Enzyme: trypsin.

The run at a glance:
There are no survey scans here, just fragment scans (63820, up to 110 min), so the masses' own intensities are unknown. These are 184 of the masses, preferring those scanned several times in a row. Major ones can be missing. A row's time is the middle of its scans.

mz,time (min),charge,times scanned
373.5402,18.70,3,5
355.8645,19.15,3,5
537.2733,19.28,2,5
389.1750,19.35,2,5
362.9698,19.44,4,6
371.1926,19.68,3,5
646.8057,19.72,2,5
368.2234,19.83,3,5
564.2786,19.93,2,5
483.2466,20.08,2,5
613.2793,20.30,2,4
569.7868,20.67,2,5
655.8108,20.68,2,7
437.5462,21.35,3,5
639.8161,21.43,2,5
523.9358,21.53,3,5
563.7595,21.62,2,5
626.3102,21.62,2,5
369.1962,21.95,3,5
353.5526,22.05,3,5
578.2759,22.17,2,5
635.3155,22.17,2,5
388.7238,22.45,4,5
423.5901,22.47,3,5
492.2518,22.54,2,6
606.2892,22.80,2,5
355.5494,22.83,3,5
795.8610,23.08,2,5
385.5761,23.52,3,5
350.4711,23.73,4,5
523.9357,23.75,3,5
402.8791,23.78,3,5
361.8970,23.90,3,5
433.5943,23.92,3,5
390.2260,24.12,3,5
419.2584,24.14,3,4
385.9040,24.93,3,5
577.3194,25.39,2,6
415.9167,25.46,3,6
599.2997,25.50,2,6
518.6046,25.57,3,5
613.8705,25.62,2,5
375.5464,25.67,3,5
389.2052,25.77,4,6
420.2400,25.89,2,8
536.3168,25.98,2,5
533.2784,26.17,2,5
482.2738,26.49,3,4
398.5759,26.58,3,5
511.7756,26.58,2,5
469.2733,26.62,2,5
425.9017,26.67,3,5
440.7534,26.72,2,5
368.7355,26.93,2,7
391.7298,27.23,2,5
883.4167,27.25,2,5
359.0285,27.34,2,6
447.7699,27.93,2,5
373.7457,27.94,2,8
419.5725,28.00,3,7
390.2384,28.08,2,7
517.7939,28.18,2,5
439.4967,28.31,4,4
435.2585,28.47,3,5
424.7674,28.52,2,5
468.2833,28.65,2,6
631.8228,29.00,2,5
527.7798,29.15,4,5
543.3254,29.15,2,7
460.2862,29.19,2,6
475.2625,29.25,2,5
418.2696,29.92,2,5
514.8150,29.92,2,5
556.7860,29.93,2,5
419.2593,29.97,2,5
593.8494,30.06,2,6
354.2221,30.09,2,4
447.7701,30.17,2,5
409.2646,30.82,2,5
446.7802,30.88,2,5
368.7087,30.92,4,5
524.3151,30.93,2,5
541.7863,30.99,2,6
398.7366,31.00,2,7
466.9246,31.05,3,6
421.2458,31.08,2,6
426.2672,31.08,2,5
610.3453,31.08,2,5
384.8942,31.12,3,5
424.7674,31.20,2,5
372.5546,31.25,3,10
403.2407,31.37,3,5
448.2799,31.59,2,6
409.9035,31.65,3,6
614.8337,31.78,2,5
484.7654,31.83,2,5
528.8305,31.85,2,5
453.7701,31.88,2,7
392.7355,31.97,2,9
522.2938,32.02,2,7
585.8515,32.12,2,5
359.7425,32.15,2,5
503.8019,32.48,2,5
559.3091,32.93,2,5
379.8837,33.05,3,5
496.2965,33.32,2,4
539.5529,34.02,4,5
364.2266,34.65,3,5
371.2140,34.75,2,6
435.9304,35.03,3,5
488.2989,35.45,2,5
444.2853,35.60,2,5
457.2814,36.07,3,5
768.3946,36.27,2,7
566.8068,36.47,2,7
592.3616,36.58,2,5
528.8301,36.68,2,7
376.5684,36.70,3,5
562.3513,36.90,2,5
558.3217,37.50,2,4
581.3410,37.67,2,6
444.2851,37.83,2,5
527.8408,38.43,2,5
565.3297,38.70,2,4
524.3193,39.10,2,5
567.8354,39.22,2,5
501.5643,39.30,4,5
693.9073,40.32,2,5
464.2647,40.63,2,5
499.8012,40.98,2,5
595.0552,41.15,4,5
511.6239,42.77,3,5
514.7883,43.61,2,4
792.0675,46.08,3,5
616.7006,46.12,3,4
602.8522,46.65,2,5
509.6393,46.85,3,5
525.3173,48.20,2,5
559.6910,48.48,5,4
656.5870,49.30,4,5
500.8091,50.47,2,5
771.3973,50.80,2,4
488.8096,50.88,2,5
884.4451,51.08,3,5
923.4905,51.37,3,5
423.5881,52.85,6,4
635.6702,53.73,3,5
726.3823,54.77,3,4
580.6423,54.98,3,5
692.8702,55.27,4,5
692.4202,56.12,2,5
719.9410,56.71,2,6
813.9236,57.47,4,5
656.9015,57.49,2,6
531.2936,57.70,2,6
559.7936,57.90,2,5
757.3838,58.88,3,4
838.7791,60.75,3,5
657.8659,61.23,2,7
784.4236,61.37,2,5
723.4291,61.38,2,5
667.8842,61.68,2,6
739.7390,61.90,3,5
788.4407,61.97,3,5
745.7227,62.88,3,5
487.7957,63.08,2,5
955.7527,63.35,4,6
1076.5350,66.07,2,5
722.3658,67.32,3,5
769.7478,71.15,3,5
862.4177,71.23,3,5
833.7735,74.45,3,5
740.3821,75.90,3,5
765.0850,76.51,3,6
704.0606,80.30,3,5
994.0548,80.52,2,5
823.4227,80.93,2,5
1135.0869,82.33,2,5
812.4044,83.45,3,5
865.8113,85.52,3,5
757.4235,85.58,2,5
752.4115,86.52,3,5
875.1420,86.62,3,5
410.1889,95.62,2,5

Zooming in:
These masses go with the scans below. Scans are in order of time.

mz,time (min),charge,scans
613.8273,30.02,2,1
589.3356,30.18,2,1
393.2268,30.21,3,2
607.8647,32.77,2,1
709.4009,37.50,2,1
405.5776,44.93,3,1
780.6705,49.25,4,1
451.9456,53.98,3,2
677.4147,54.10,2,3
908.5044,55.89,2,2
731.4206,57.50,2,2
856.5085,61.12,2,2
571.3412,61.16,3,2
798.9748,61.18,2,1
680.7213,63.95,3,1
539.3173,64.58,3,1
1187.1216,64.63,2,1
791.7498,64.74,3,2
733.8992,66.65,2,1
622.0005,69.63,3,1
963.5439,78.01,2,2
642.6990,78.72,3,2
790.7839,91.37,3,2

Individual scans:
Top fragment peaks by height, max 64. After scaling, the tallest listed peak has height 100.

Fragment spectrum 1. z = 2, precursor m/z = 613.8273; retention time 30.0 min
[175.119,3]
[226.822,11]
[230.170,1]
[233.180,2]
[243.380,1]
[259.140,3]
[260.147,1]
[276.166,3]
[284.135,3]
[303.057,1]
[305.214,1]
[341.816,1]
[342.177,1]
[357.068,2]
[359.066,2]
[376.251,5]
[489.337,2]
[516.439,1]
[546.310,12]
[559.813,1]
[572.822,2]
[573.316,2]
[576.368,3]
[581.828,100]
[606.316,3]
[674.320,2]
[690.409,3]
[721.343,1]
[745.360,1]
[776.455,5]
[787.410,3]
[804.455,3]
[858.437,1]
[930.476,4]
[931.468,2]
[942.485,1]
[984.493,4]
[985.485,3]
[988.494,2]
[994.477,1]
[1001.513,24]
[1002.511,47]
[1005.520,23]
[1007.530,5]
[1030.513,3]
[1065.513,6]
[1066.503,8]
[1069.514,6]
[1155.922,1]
Interpreted peaks: 175.119 [y1 +R]; 276.166 [y2 +T]; 376.251 [b1 +(tmtpro)-A]; 489.337 [b2 +L]; 576.368 [b3 +S]; 690.409 [b4 +N]; 804.455 [b5 +N]; 259.140 [y2-NH3]; 674.320 [y6-CH4SO]; 787.410 [y7-CH4SO]; 776.455 [a5]; 581.828 [precursor-CH4SO++]; 305.214 [intact tag]
ID: (tmtpro)-ALSNNM(ox)TR
Match probability: 90%

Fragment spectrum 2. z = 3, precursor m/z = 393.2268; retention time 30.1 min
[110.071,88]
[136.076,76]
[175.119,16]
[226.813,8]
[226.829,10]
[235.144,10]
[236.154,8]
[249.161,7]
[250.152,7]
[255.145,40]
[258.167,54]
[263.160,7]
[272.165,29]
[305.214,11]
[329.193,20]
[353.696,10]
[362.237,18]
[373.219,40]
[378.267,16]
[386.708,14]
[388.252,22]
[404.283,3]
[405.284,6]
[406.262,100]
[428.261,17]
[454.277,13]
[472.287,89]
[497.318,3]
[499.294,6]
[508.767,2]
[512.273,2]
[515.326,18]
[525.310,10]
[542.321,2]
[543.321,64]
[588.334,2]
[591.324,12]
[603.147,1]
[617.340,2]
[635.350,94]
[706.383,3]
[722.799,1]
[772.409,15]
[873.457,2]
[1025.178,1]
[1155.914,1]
Interpreted peaks: 175.119 [y1 +R]; 373.219 [y3 +TP]; 472.287 [y4 +V]; 635.350 [y5 +Y]; 772.409 [y6 +H]; 386.708 [y6++]; 406.262 [b1 +(tmtpro)-T]; 543.321 [b2 +H]; 272.165 [b2++]; 706.383 [b3 +Y]; 353.696 [b3++]; 255.145 [y2-NH3]; 454.277 [y4-H2O]; 617.340 [y5-H2O]; 525.310 [b2-H2O]; 263.160 [b2-H2O++]; 378.267 [a1]; 515.326 [a2]; 110.071 [Imm-H]; 136.076 [Imm-Y]; 305.214 [intact tag]
ID: (tmtpro)-THYVTPR
Match probability: 98%

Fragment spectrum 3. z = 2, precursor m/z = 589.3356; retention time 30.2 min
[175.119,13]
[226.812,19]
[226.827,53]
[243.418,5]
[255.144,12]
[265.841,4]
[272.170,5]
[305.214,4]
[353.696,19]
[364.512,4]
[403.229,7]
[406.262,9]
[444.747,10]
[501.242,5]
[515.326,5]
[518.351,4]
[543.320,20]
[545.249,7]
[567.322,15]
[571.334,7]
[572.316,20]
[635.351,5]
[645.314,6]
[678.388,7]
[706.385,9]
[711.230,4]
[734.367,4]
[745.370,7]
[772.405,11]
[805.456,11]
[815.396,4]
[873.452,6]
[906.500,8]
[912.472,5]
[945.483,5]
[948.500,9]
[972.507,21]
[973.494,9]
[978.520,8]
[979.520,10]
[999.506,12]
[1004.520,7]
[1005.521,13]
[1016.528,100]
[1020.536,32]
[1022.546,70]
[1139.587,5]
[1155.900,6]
The same neutral mass as scan 2, at another charge and at about the same time. Recurring here: that scan's b1, b2, b3, y1, y5 and y6.
Interpreted peaks: 175.119 [y1 +R]; 272.170 [y2 +P]; 635.351 [y5 +YVT]; 772.405 [y6 +H]; 406.262 [b1 +(tmtpro)-T]; 543.320 [b2 +H]; 706.385 [b3 +Y]; 805.456 [b4 +V]; 403.229 [b4++]; 906.500 [b5 +T]; 255.144 [y2-NH3]; 444.747 [b5-H2O++]; 515.326 [a2]; 678.388 [a3]; 501.242 [internal HYVT]; 305.214 [intact tag]
ID: (tmtpro)-THYVTPR
Match probability: 99%

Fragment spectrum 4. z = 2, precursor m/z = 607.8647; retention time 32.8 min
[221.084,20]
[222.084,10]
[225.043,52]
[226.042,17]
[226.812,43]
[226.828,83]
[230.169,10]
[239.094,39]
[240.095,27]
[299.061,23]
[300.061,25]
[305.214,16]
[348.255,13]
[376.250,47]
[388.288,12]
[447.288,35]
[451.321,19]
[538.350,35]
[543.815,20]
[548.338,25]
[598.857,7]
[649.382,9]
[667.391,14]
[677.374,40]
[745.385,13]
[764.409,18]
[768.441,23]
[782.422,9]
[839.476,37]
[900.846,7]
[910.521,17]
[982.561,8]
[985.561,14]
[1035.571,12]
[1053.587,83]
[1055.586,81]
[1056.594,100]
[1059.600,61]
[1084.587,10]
Interpreted peaks: 538.350 [y4]; 667.391 [y5 +E]; 768.441 [y6 +T]; 839.476 [y7 +A]; 376.250 [b1 +(tmtpro)-A]; 447.288 [b2 +A]; 548.338 [b3 +T]; 677.374 [b4 +E]; 649.382 [y5-H2O]; 348.255 [a1]; 598.857 [precursor-H2O++]; 305.214 [intact tag]
ID: (tmtpro)-AATEIHLR
Match probability: 90%

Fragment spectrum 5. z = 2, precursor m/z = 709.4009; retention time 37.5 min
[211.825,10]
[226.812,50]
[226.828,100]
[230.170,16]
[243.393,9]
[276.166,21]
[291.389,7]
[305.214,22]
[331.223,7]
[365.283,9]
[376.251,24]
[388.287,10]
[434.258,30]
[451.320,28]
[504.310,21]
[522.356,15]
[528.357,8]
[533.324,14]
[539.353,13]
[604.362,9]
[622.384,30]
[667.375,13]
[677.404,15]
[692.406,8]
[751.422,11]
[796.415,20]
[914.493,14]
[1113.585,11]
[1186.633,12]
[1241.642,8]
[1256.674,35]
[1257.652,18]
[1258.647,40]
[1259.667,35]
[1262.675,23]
Interpreted peaks: 451.320 [y1 +K(tmtpro)]; 622.384 [y3 +GN]; 751.422 [y4 +E]; 914.493 [y5 +Y]; 376.251 [b1 +(tmtpro)-A]; 504.310 [b2 +Q]; 667.375 [b3 +Y]; 796.415 [b4 +E]; 305.214 [intact tag]
ID: (tmtpro)-AQYEGNK(tmtpro)
Match probability: 98%

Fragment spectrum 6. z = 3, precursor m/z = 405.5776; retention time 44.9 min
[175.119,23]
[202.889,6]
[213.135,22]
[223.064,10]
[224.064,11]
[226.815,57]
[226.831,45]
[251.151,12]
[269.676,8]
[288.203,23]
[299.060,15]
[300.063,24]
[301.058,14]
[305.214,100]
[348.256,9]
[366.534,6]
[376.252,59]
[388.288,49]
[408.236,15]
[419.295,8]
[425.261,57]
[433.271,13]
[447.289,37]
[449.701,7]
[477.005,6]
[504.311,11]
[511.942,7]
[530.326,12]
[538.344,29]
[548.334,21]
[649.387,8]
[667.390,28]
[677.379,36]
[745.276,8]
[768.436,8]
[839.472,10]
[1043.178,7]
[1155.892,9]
The same neutral mass as scan 4, at another charge, but 12 min later. Shared peaks include that scan's b1, b2, b3, b4, y4, y5, y6 and y7.
Interpreted peaks: 175.119 [y1 +R]; 288.203 [y2 +L]; 425.261 [y3 +H]; 213.135 [y3++]; 538.344 [y4 +I]; 269.676 [y4++]; 667.390 [y5 +E]; 768.436 [y6 +T]; 839.472 [y7 +A]; 376.252 [b1 +(tmtpro)-A]; 447.289 [b2 +A]; 548.334 [b3 +T]; 677.379 [b4 +E]; 408.236 [y3-NH3]; 530.326 [b3-H2O]; 348.256 [a1]; 419.295 [a2]; 649.387 [a4]; 251.151 [internal IH]; 305.214 [intact tag]
ID: (tmtpro)-AATEIHLR
Match probability: 99%

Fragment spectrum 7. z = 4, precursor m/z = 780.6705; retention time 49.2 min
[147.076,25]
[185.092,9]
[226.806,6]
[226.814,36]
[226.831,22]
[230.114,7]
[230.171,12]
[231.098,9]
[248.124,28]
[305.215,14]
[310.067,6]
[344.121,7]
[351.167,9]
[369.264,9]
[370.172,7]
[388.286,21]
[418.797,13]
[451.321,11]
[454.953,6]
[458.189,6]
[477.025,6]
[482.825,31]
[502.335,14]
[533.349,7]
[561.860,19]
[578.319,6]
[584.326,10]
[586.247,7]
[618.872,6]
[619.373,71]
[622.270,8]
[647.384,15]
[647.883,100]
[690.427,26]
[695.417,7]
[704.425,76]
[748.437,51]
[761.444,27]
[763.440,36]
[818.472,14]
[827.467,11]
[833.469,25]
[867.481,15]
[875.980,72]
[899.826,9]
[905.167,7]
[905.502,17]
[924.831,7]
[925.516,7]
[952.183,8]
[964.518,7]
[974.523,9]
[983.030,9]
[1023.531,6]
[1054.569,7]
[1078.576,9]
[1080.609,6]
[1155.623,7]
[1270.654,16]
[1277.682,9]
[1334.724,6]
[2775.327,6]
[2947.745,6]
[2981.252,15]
Interpreted peaks: 147.076 [y1 +Q]; 248.124 [y2 +T]; 622.270 [y6]; 1054.569 [y7 +K(tmtpro)]; 1155.623 [y8 +T]; 578.319 [y8++]; 1270.654 [y9 +D]; 369.264 [b1++ +(tmtpro)-K(tmtpro)]; 418.797 [b2++ +V]; 482.825 [b3++ +Q]; 533.349 [b4++ +T]; 561.860 [b5++ +G]; 619.373 [b6++ +D]; 647.883 [b7++ +G]; 704.425 [b8++ +I]; 761.444 [b9++ +N]; 818.472 [b10++ +N]; 875.980 [b11++ +D]; 925.516 [b12++ +V]; 983.030 [b13++ +D]; 833.469 [b15+++ +TK(tmtpro)]; 905.502 [b17+++ +TD]; 230.114 [y2-H2O]; 231.098 [y2-NH3]; 695.417 [b8-H2O++]; 974.523 [b13-NH3++]; 344.121 [internal NND]; 305.215 [intact tag]
ID: (tmtpro)-K(tmtpro)VQTGDGINNDVDTK(tmtpro)TDGTTQ
Match probability: 99%

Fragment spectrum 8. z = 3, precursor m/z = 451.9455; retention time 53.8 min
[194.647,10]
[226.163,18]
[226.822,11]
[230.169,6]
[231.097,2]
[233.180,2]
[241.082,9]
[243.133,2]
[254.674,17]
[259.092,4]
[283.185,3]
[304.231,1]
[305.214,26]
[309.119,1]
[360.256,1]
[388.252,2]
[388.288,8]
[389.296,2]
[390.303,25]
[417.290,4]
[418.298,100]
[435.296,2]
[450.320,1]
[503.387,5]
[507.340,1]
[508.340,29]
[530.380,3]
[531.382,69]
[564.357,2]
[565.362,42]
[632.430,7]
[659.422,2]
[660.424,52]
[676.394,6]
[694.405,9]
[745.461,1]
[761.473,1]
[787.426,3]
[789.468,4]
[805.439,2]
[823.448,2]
Interpreted peaks: 226.163 [y1++ +K(tmtpro)]; 508.340 [y2 +G]; 254.674 [y2++]; 565.362 [y3 +G]; 283.185 [y3++]; 694.405 [y4 +E]; 823.448 [y5 +E]; 418.298 [b1 +(tmtpro)-I]; 531.382 [b2 +I]; 660.424 [b3 +E]; 789.468 [b4 +E]; 676.394 [y4-H2O]; 805.439 [y5-H2O]; 390.303 [a1]; 503.387 [a2]; 632.430 [a3]; 761.473 [a4]; 231.097 [internal EE-CO]; 241.082 [internal EE-H2O]; 243.133 [internal IE]; 259.092 [internal EE]; 305.214 [intact tag]
ID: (tmtpro)-IIEEGGK(tmtpro)
Match probability: 99%

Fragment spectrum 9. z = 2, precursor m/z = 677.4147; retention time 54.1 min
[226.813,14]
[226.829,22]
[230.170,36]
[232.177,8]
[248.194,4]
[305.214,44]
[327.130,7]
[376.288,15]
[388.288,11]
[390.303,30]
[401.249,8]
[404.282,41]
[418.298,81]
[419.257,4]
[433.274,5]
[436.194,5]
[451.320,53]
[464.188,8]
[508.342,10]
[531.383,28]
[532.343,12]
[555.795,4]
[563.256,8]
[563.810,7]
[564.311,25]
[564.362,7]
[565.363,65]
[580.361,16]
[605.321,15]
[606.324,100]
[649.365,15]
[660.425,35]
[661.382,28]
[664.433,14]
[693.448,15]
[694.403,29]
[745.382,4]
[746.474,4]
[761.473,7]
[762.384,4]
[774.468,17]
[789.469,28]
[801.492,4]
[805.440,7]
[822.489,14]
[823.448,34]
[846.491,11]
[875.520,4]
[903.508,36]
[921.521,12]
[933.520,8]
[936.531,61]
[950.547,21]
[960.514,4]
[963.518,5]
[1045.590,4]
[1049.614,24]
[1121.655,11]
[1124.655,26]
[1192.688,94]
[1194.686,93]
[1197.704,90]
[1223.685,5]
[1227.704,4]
Same neutral mass as scan 8, at another charge and at about the same time. The peaks in common include scan 8's b1, b2, b3, b4, y2, y3, y4 and y5.
Interpreted peaks: 451.320 [y1 +K(tmtpro)]; 508.342 [y2 +G]; 565.363 [y3 +G]; 694.403 [y4 +E]; 823.448 [y5 +E]; 936.531 [y6 +I]; 418.298 [b1 +(tmtpro)-I]; 531.383 [b2 +I]; 660.425 [b3 +E]; 789.469 [b4 +E]; 846.491 [b5 +G]; 903.508 [b6 +G]; 805.440 [y5-H2O]; 390.303 [a1]; 761.473 [a4]; 875.520 [a6]; 305.214 [intact tag]
ID: (tmtpro)-IIEEGGK(tmtpro)
Match probability: 99%

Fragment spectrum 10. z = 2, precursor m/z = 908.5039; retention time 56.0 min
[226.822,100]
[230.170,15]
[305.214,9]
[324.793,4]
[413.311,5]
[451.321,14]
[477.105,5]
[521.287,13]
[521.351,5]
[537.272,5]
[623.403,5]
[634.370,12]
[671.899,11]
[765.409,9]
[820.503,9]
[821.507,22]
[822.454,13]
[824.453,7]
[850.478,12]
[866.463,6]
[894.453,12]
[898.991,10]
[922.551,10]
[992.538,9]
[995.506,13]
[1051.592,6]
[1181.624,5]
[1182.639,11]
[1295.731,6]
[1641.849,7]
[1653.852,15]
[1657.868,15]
Interpreted peaks: 451.321 [y1 +K(tmtpro)]; 623.403 [y3 +TA]; 821.507 [y5 +PT]; 922.551 [y6 +T]; 1051.592 [y7 +E]; 1182.639 [y8 +M]; 1295.731 [y9 +I]; 521.287 [b2 +(tmtpro)-SE]; 634.370 [b3 +I]; 765.409 [b4 +M]; 894.453 [b5 +E]; 995.506 [b6 +T]; 866.463 [a5]; 305.214 [intact tag]
ID: (tmtpro)-SEIMETPTTAK(tmtpro)
Match probability: 99%

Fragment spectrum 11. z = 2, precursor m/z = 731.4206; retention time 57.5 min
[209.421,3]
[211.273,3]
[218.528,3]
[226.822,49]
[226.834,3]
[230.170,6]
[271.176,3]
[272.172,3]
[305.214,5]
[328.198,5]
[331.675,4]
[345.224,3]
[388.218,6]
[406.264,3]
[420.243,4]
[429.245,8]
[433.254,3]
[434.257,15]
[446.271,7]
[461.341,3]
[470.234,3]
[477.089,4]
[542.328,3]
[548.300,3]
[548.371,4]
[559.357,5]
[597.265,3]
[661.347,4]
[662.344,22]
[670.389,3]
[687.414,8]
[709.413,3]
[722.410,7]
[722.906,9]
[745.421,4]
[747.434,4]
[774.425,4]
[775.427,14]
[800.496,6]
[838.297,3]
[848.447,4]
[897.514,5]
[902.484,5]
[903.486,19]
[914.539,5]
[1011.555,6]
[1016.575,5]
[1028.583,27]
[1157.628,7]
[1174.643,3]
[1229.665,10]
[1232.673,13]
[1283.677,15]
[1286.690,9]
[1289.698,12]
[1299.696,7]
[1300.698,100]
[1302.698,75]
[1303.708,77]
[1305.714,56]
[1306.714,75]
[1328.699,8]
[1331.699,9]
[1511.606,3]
Interpreted peaks: 345.224 [y3 +GLR]; 446.271 [y4 +T]; 559.357 [y5 +L]; 687.414 [y6 +Q]; 800.496 [y7 +I]; 914.539 [y8 +N]; 1028.583 [y9 +N]; 434.257 [b1 +(tmtpro)-E]; 548.300 [b2 +N]; 662.344 [b3 +N]; 775.427 [b4 +I]; 903.486 [b5 +Q]; 1016.575 [b6 +L]; 1174.643 [b8 +TG]; 271.176 [y2-NH3]; 328.198 [y3-NH3]; 429.245 [y4-NH3]; 542.328 [y5-NH3]; 670.389 [y6-NH3]; 897.514 [y8-NH3]; 1011.555 [y9-NH3]; 406.264 [a1]; 747.434 [a4]; 722.410 [precursor-H2O++]; 722.906 [precursor-NH3++]; 470.234 [internal NNIQ]; 305.214 [intact tag]
ID: (tmtpro)-ENNIQLTGLR
Match probability: 99%

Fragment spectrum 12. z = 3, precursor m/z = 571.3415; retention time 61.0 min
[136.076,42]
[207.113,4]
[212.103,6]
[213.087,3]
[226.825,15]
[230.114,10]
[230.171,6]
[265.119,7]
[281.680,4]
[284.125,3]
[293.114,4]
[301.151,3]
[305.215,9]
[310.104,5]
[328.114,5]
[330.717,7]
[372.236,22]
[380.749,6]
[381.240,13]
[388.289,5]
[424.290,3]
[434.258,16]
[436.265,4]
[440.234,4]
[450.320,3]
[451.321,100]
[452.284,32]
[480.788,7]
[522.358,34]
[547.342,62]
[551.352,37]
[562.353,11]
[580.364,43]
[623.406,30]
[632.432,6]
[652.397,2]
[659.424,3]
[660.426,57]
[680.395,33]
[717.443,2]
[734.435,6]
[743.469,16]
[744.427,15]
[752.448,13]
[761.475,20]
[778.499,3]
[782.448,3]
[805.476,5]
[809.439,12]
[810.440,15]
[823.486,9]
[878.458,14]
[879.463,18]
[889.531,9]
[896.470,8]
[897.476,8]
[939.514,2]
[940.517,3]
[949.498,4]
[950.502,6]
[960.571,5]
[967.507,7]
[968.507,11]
Interpreted peaks: 451.321 [y1 +K(tmtpro)]; 522.358 [y2 +A]; 623.406 [y3 +T]; 752.448 [y4 +E]; 823.486 [y5 +A]; 434.258 [b1 +(tmtpro)-E]; 547.342 [b2 +L]; 660.426 [b3 +I]; 761.475 [b4 +T]; 889.531 [b5 +Q]; 960.571 [b6 +A]; 734.435 [y4-H2O]; 805.476 [y5-H2O]; 743.469 [b4-H2O]; 632.432 [a3]; 212.103 [internal TQ-H2O]; 230.114 [internal TQ]; 301.151 [internal TQA]; 305.215 [intact tag]
ID: (tmtpro)-ELITQAETAK(tmtpro)
Match probability: 99%
Probably co-isolated: (tmtpro)-FVEESAYEK(tmtpro), 3+, precursor 570.65. Ions: 551.352 [b2]; 580.364 [y2]; 680.395 [b3]; 809.439 [b4]; 896.470 [b5]; 967.507 [b6]

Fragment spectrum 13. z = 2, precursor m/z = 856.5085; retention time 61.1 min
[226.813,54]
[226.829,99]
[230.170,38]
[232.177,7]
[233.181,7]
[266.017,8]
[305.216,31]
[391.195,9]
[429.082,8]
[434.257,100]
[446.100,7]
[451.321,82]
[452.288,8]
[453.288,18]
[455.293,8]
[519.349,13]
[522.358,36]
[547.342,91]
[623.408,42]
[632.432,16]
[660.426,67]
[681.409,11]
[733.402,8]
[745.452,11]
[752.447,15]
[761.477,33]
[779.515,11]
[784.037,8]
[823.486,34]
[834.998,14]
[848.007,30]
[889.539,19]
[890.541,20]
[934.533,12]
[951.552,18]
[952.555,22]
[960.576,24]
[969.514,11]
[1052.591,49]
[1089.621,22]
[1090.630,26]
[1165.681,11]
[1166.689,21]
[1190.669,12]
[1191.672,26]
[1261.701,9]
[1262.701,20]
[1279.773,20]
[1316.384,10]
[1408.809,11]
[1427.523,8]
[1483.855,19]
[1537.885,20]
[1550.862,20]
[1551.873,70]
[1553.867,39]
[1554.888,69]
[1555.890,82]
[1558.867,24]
Same neutral mass as scan 12, at another charge and at about the same time. Shared peaks include that scan's b4, b5, b6, y1, y2, y3, y4 and y5.
Interpreted peaks: 451.321 [y1 +K(tmtpro)]; 522.358 [y2 +A]; 623.408 [y3 +T]; 752.447 [y4 +E]; 823.486 [y5 +A]; 951.552 [y6 +Q]; 1052.591 [y7 +T]; 1165.681 [y8 +I]; 434.257 [b1 +(tmtpro)-E]; 547.342 [b2 +L]; 660.426 [b3 +I]; 761.477 [b4 +T]; 889.539 [b5 +Q]; 960.576 [b6 +A]; 1089.621 [b7 +E]; 1190.669 [b8 +T]; 1261.701 [b9 +A]; 934.533 [y6-NH3]; 519.349 [a2]; 632.432 [a3]; 848.007 [precursor-NH3++]; 305.216 [intact tag]; 890.541 [b5 M+1]; 1090.630 [b7 M+1]
ID: (tmtpro)-ELITQAETAK(tmtpro)
Match probability: 99%

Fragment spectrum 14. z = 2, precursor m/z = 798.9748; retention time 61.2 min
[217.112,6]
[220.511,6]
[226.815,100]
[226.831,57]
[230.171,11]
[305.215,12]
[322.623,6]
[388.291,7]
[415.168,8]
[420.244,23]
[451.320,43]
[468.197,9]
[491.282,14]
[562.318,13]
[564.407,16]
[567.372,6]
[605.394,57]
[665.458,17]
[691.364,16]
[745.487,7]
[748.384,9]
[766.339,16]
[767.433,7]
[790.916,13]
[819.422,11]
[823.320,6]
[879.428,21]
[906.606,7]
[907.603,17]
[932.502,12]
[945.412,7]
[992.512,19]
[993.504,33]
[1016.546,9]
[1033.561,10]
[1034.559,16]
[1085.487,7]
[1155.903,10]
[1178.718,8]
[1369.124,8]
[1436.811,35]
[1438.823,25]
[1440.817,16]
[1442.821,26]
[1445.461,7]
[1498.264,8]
Interpreted peaks: 451.320 [y1 +K(tmtpro)]; 564.407 [y2 +I]; 665.458 [y3 +T]; 906.606 [y6 +GAL]; 420.244 [b1 +(tmtpro)-D]; 491.282 [b2 +A]; 562.318 [b3 +A]; 691.364 [b4 +E]; 748.384 [b5 +G]; 819.422 [b6 +A]; 932.502 [b7 +L]; 1033.561 [b8 +T]; 305.215 [intact tag]
ID: (tmtpro)-DAAEGALTIK(tmtpro)
Match probability: 99%

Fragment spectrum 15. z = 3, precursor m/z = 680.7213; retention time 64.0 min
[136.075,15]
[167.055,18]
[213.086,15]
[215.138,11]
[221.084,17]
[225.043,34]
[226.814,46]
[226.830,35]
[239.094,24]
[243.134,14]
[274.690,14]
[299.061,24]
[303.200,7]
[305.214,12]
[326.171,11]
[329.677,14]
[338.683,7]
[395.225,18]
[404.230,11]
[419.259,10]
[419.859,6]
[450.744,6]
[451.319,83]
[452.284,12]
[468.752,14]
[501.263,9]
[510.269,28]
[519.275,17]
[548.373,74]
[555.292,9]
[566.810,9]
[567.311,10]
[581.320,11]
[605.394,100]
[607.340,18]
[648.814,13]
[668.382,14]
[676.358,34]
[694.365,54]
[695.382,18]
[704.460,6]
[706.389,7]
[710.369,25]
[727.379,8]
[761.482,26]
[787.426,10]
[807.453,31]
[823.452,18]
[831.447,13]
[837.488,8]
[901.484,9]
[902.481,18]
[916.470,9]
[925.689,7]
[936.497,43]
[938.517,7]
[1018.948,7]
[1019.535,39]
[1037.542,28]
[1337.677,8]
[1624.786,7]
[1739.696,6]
Interpreted peaks: 451.319 [y1 +K(tmtpro)]; 548.373 [y2 +P]; 274.690 [y2++]; 605.394 [y3 +G]; 303.200 [y3++]; 704.460 [y4 +V]; 761.482 [y5 +G]; 419.259 [b1 +(tmtpro)-N]; 607.340 [b3 +TS]; 694.365 [b4 +S]; 807.453 [b5 +L]; 936.497 [b6 +E]; 1037.542 [b7 +T]; 676.358 [b4-H2O]; 1019.535 [b7-H2O]; 215.138 [internal TI]; 243.134 [internal LE]; 305.214 [intact tag]
ID: (tmtpro)-NTSSLETIEGVGPK(tmtpro)
Match probability: 99%

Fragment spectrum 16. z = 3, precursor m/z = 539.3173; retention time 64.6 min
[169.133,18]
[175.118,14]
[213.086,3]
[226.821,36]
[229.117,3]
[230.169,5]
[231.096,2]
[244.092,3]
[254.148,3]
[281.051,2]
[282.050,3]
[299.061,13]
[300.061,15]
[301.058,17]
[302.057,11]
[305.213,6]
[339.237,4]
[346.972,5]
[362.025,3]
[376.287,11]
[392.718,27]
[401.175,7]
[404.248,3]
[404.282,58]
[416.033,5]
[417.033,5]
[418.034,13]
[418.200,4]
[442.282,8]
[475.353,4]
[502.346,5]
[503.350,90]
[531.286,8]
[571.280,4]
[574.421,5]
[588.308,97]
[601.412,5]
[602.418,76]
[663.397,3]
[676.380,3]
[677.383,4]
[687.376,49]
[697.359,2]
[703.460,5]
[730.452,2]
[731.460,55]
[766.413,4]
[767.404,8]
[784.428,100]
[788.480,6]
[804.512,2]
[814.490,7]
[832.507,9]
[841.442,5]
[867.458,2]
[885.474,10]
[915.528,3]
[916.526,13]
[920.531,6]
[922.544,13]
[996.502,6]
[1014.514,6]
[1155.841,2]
Interpreted peaks: 175.118 [y1 +R]; 418.200 [y3 +NE]; 531.286 [y4 +L]; 588.308 [y5 +G]; 687.376 [y6 +V]; 784.428 [y7 +P]; 392.718 [y7++]; 885.474 [y8 +T]; 1014.514 [y9 +E]; 404.282 [b1 +(tmtpro)-V]; 503.350 [b2 +V]; 602.418 [b3 +V]; 731.460 [b4 +E]; 832.507 [b5 +T]; 401.175 [y3-NH3]; 571.280 [y5-NH3]; 766.413 [y7-H2O]; 767.404 [y7-NH3]; 867.458 [y8-H2O]; 996.502 [y9-H2O]; 814.490 [b5-H2O]; 376.287 [a1]; 475.353 [a2]; 574.421 [a3]; 703.460 [a4]; 804.512 [a5]; 213.086 [internal ET-H2O]; 229.117 [internal VE]; 231.096 [internal ET]; 244.092 [internal NE]; 254.148 [internal PVG]; 305.213 [intact tag]
ID: (tmtpro)-VVVETPVGLNER
Match probability: 99%

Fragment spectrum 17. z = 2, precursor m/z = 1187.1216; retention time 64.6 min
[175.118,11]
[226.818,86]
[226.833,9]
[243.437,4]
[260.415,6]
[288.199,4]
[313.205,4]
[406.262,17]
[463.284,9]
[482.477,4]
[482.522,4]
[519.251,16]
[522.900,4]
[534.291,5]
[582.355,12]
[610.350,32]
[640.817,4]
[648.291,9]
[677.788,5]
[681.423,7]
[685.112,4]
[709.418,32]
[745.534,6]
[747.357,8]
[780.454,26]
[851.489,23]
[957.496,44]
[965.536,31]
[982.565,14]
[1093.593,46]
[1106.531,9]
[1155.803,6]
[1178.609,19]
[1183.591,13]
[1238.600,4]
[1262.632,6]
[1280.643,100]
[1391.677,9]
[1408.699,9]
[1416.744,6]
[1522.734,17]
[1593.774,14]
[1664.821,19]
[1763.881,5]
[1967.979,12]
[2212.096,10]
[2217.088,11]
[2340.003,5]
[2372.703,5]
Interpreted peaks: 175.118 [y1 +R]; 519.251 [y5]; 648.291 [y6 +E]; 747.357 [y7 +V]; 957.496 [y9 +PI]; 1183.591 [y11 +PE]; 1280.643 [y12 +P]; 640.817 [y12++]; 1408.699 [y13 +Q]; 1522.734 [y14 +N]; 1593.774 [y15 +A]; 1664.821 [y16 +A]; 1763.881 [y17 +V]; 1967.979 [y19 +GF]; 406.262 [b1 +(tmtpro)-T]; 463.284 [b2 +G]; 610.350 [b3 +F]; 709.418 [b4 +V]; 780.454 [b5 +A]; 851.489 [b6 +A]; 965.536 [b7 +N]; 1093.593 [b8 +Q]; 1416.744 [b11 +PPE]; 1262.632 [y12-H2O]; 1391.677 [y13-NH3]; 582.355 [a3]; 681.423 [a4]; 1178.609 [precursor-NH3++]; 534.291 [internal PPEPI]
ID: (tmtpro)-TGFVAANQPPEPIVETGADR
Match probability: 99%

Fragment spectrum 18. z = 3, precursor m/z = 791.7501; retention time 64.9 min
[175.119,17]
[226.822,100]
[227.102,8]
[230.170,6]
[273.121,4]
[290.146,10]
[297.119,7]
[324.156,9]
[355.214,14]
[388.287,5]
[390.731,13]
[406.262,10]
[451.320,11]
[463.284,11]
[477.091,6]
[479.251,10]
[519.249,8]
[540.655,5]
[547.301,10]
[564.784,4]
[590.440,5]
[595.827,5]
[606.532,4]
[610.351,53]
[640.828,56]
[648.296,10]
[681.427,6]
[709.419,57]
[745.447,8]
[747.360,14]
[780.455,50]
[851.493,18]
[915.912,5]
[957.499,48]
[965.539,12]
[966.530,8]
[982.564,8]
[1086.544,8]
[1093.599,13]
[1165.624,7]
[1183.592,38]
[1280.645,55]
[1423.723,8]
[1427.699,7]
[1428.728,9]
Same neutral mass as scan 17, at another charge and at about the same time. Shared peaks include scan 17's y1, y5, y6, y7, y9, y11, y12 and y12++.
Interpreted peaks: 175.119 [y1 +R]; 290.146 [y2 +D]; 519.249 [y5 +TGA]; 648.296 [y6 +E]; 747.360 [y7 +V]; 957.499 [y9 +PI]; 479.251 [y9++]; 1086.544 [y10 +E]; 1183.592 [y11 +P]; 1280.645 [y12 +P]; 640.828 [y12++]; 406.262 [b1 +(tmtpro)-T]; 463.284 [b2 +G]; 610.351 [b3 +F]; 709.419 [b4 +V]; 780.455 [b5 +A]; 851.493 [b6 +A]; 965.539 [b7 +N]; 1093.599 [b8 +Q]; 273.121 [y2-NH3]; 681.427 [a4]; 227.102 [internal PE]; 324.156 [internal PPE]
ID: (tmtpro)-TGFVAANQPPEPIVETGADR
Match probability: 99%

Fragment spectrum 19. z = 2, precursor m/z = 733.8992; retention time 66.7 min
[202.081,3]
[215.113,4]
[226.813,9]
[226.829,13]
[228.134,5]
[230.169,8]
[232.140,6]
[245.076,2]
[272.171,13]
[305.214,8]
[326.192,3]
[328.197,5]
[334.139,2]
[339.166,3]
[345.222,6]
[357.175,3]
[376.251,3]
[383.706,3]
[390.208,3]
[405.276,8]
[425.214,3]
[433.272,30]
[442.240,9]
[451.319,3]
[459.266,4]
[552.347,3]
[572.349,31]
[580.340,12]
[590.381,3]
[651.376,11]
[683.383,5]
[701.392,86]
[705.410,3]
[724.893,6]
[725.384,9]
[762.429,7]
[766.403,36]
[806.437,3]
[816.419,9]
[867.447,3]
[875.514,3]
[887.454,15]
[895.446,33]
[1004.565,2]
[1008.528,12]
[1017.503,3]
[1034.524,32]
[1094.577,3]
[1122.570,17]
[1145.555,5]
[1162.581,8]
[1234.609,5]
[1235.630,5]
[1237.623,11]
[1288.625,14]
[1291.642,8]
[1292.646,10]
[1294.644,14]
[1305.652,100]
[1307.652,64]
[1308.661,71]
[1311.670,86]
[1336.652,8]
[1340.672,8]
Interpreted peaks: 232.140 [y2 +GR]; 345.222 [y3 +L]; 459.266 [y4 +N]; 572.349 [y5 +L]; 701.392 [y6 +E]; 816.419 [y7 +D]; 887.454 [y8 +A]; 1034.524 [y9 +F]; 433.272 [b1 +(tmtpro)-Q]; 580.340 [b2 +F]; 651.376 [b3 +A]; 766.403 [b4 +D]; 895.446 [b5 +E]; 1008.528 [b6 +L]; 1122.570 [b7 +N]; 215.113 [y2-NH3]; 328.197 [y3-NH3]; 442.240 [y4-NH3]; 683.383 [y6-H2O]; 1017.503 [y9-NH3]; 405.276 [a1]; 552.347 [a2]; 867.447 [a5]; 1094.577 [a7]; 724.893 [precursor-H2O++]; 725.384 [precursor-NH3++]; 228.134 [internal LN]; 245.076 [internal DE]; 334.139 [internal FAD]; 339.166 [internal ELN-H2O]; 357.175 [internal ELN]; 305.214 [intact tag]
ID: (tmtpro)-QFADELNLGR
Match probability: 99%

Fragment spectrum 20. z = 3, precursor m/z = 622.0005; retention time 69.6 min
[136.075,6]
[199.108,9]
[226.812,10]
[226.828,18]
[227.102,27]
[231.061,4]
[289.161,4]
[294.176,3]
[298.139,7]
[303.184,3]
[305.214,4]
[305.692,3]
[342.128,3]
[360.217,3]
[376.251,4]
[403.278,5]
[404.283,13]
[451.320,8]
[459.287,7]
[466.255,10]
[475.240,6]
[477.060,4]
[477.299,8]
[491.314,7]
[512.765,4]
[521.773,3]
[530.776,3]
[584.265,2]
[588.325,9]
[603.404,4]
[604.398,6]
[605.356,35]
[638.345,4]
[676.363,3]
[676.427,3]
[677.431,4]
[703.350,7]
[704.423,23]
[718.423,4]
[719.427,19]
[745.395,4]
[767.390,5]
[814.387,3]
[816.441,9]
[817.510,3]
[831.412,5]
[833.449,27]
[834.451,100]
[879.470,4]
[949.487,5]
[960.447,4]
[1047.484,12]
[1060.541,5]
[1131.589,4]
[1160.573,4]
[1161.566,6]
Interpreted peaks: 289.161 [y2 +NR]; 475.240 [y3 +W]; 588.325 [y4 +I]; 703.350 [y5 +D]; 831.412 [y6 +Q]; 960.447 [y7 +E]; 1047.484 [y8 +S]; 1160.573 [y9 +L]; 376.251 [b1 +(tmtpro)-A]; 477.299 [b2 +T]; 605.356 [b3 +Q]; 704.423 [b4 +V]; 817.510 [b5 +L]; 814.387 [y6-NH3]; 459.287 [b2-H2O]; 676.427 [a4]; 305.214 [intact tag]
ID: (tmtpro)-ATQVLSEQDIWNR
Match probability: 99%

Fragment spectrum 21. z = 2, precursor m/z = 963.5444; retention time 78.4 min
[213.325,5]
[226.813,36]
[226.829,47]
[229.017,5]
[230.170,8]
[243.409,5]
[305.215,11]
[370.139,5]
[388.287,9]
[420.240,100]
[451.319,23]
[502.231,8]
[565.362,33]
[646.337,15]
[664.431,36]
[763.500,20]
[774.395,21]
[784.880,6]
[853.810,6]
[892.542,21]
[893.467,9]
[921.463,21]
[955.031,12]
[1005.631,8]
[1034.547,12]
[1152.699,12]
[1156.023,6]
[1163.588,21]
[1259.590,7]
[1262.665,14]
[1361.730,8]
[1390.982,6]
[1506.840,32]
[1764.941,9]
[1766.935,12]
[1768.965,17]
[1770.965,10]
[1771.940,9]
Interpreted peaks: 451.319 [y1 +K(tmtpro)]; 565.362 [y2 +N]; 664.431 [y3 +V]; 763.500 [y4 +V]; 892.542 [y5 +E]; 1005.631 [y6 +I]; 1152.699 [y7 +F]; 1506.840 [y10 +PEQ]; 420.240 [b1 +(tmtpro)-D]; 646.337 [b3 +PE]; 774.395 [b4 +Q]; 921.463 [b5 +F]; 1034.547 [b6 +I]; 1163.588 [b7 +E]; 1262.665 [b8 +V]; 1361.730 [b9 +V]; 893.467 [a5]; 955.031 [precursor-NH3++]; 502.231 [internal PEQF]; 305.215 [intact tag]
ID: (tmtpro)-DPEQFIEVVNK(tmtpro)
Match probability: 99%

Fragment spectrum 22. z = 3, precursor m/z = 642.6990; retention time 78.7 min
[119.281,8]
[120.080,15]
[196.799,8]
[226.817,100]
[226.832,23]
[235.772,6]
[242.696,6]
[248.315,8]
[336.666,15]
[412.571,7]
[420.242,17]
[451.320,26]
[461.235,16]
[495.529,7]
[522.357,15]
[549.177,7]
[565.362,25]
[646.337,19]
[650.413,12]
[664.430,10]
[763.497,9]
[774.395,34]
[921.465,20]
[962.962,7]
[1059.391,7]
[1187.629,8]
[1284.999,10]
Same neutral mass as scan 21, at another charge and at about the same time. Shared peaks include that scan's b1, b3, b4, b5, y1, y2, y3 and y4.
Interpreted peaks: 451.320 [y1 +K(tmtpro)]; 565.362 [y2 +N]; 664.430 [y3 +V]; 763.497 [y4 +V]; 420.242 [b1 +(tmtpro)-D]; 646.337 [b3 +PE]; 774.395 [b4 +Q]; 921.465 [b5 +F]; 120.080 [Imm-F]
ID: (tmtpro)-DPEQFIEVVNK(tmtpro)
Match probability: 99%

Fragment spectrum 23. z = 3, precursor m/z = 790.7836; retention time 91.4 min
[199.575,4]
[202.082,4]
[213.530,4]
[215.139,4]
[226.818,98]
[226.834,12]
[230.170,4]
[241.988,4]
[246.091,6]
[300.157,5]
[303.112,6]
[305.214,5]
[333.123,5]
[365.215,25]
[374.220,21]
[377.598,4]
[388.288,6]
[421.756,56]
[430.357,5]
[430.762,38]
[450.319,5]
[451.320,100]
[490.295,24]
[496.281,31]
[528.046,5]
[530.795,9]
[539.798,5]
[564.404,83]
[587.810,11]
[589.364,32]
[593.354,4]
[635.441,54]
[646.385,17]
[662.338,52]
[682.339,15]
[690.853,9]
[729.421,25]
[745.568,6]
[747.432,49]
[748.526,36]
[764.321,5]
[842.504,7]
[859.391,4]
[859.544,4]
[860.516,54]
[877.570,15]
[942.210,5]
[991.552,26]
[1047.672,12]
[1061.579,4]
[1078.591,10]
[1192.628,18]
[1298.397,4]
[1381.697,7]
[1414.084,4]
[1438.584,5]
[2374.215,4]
Interpreted peaks: 451.320 [y1 +K(tmtpro)]; 564.404 [y2 +L]; 635.441 [y3 +A]; 748.526 [y4 +L]; 877.570 [y5 +E]; 1047.672 [y7 +GL]; 490.295 [b3 +(tmtpro)-GGA]; 589.364 [b4 +V]; 646.385 [b5 +G]; 747.432 [b6 +T]; 860.516 [b7 +L]; 991.552 [b8 +M]; 1078.591 [b9 +S]; 1192.628 [b10 +N]; 729.421 [b6-H2O]; 842.504 [b7-H2O]; 202.082 [internal SN]; 215.139 [internal TL]; 246.091 [internal NM]; 300.157 [internal GLE]; 303.112 [internal NMG]; 333.123 [internal MSN]; 305.214 [intact tag]
ID: (tmtpro)-GGAVGTLMSNMGLELALK(tmtpro)
Match probability: 99%

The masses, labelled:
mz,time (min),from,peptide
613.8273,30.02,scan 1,(tmtpro)-ALSNNM(ox)TR
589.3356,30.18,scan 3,(tmtpro)-THYVTPR
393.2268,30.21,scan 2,(tmtpro)-THYVTPR
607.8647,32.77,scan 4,(tmtpro)-AATEIHLR
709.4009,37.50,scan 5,(tmtpro)-AQYEGNK(tmtpro)
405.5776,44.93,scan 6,(tmtpro)-AATEIHLR
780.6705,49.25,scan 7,(tmtpro)-K(tmtpro)VQTGDGINNDVDTK(tmtpro)TDGTTQ
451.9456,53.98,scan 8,(tmtpro)-IIEEGGK(tmtpro)
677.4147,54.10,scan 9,(tmtpro)-IIEEGGK(tmtpro)
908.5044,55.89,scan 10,(tmtpro)-SEIMETPTTAK(tmtpro)
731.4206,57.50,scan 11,(tmtpro)-ENNIQLTGLR
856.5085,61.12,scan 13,(tmtpro)-ELITQAETAK(tmtpro)
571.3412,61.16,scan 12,(tmtpro)-ELITQAETAK(tmtpro)
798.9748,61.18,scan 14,(tmtpro)-DAAEGALTIK(tmtpro)
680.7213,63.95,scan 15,(tmtpro)-NTSSLETIEGVGPK(tmtpro)
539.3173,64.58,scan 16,(tmtpro)-VVVETPVGLNER
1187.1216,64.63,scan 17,(tmtpro)-TGFVAANQPPEPIVETGADR
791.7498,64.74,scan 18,(tmtpro)-TGFVAANQPPEPIVETGADR
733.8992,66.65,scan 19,(tmtpro)-QFADELNLGR
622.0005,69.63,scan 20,(tmtpro)-ATQVLSEQDIWNR
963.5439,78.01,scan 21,(tmtpro)-DPEQFIEVVNK(tmtpro)
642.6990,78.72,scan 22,(tmtpro)-DPEQFIEVVNK(tmtpro)
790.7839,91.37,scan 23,(tmtpro)-GGAVGTLMSNMGLELALK(tmtpro)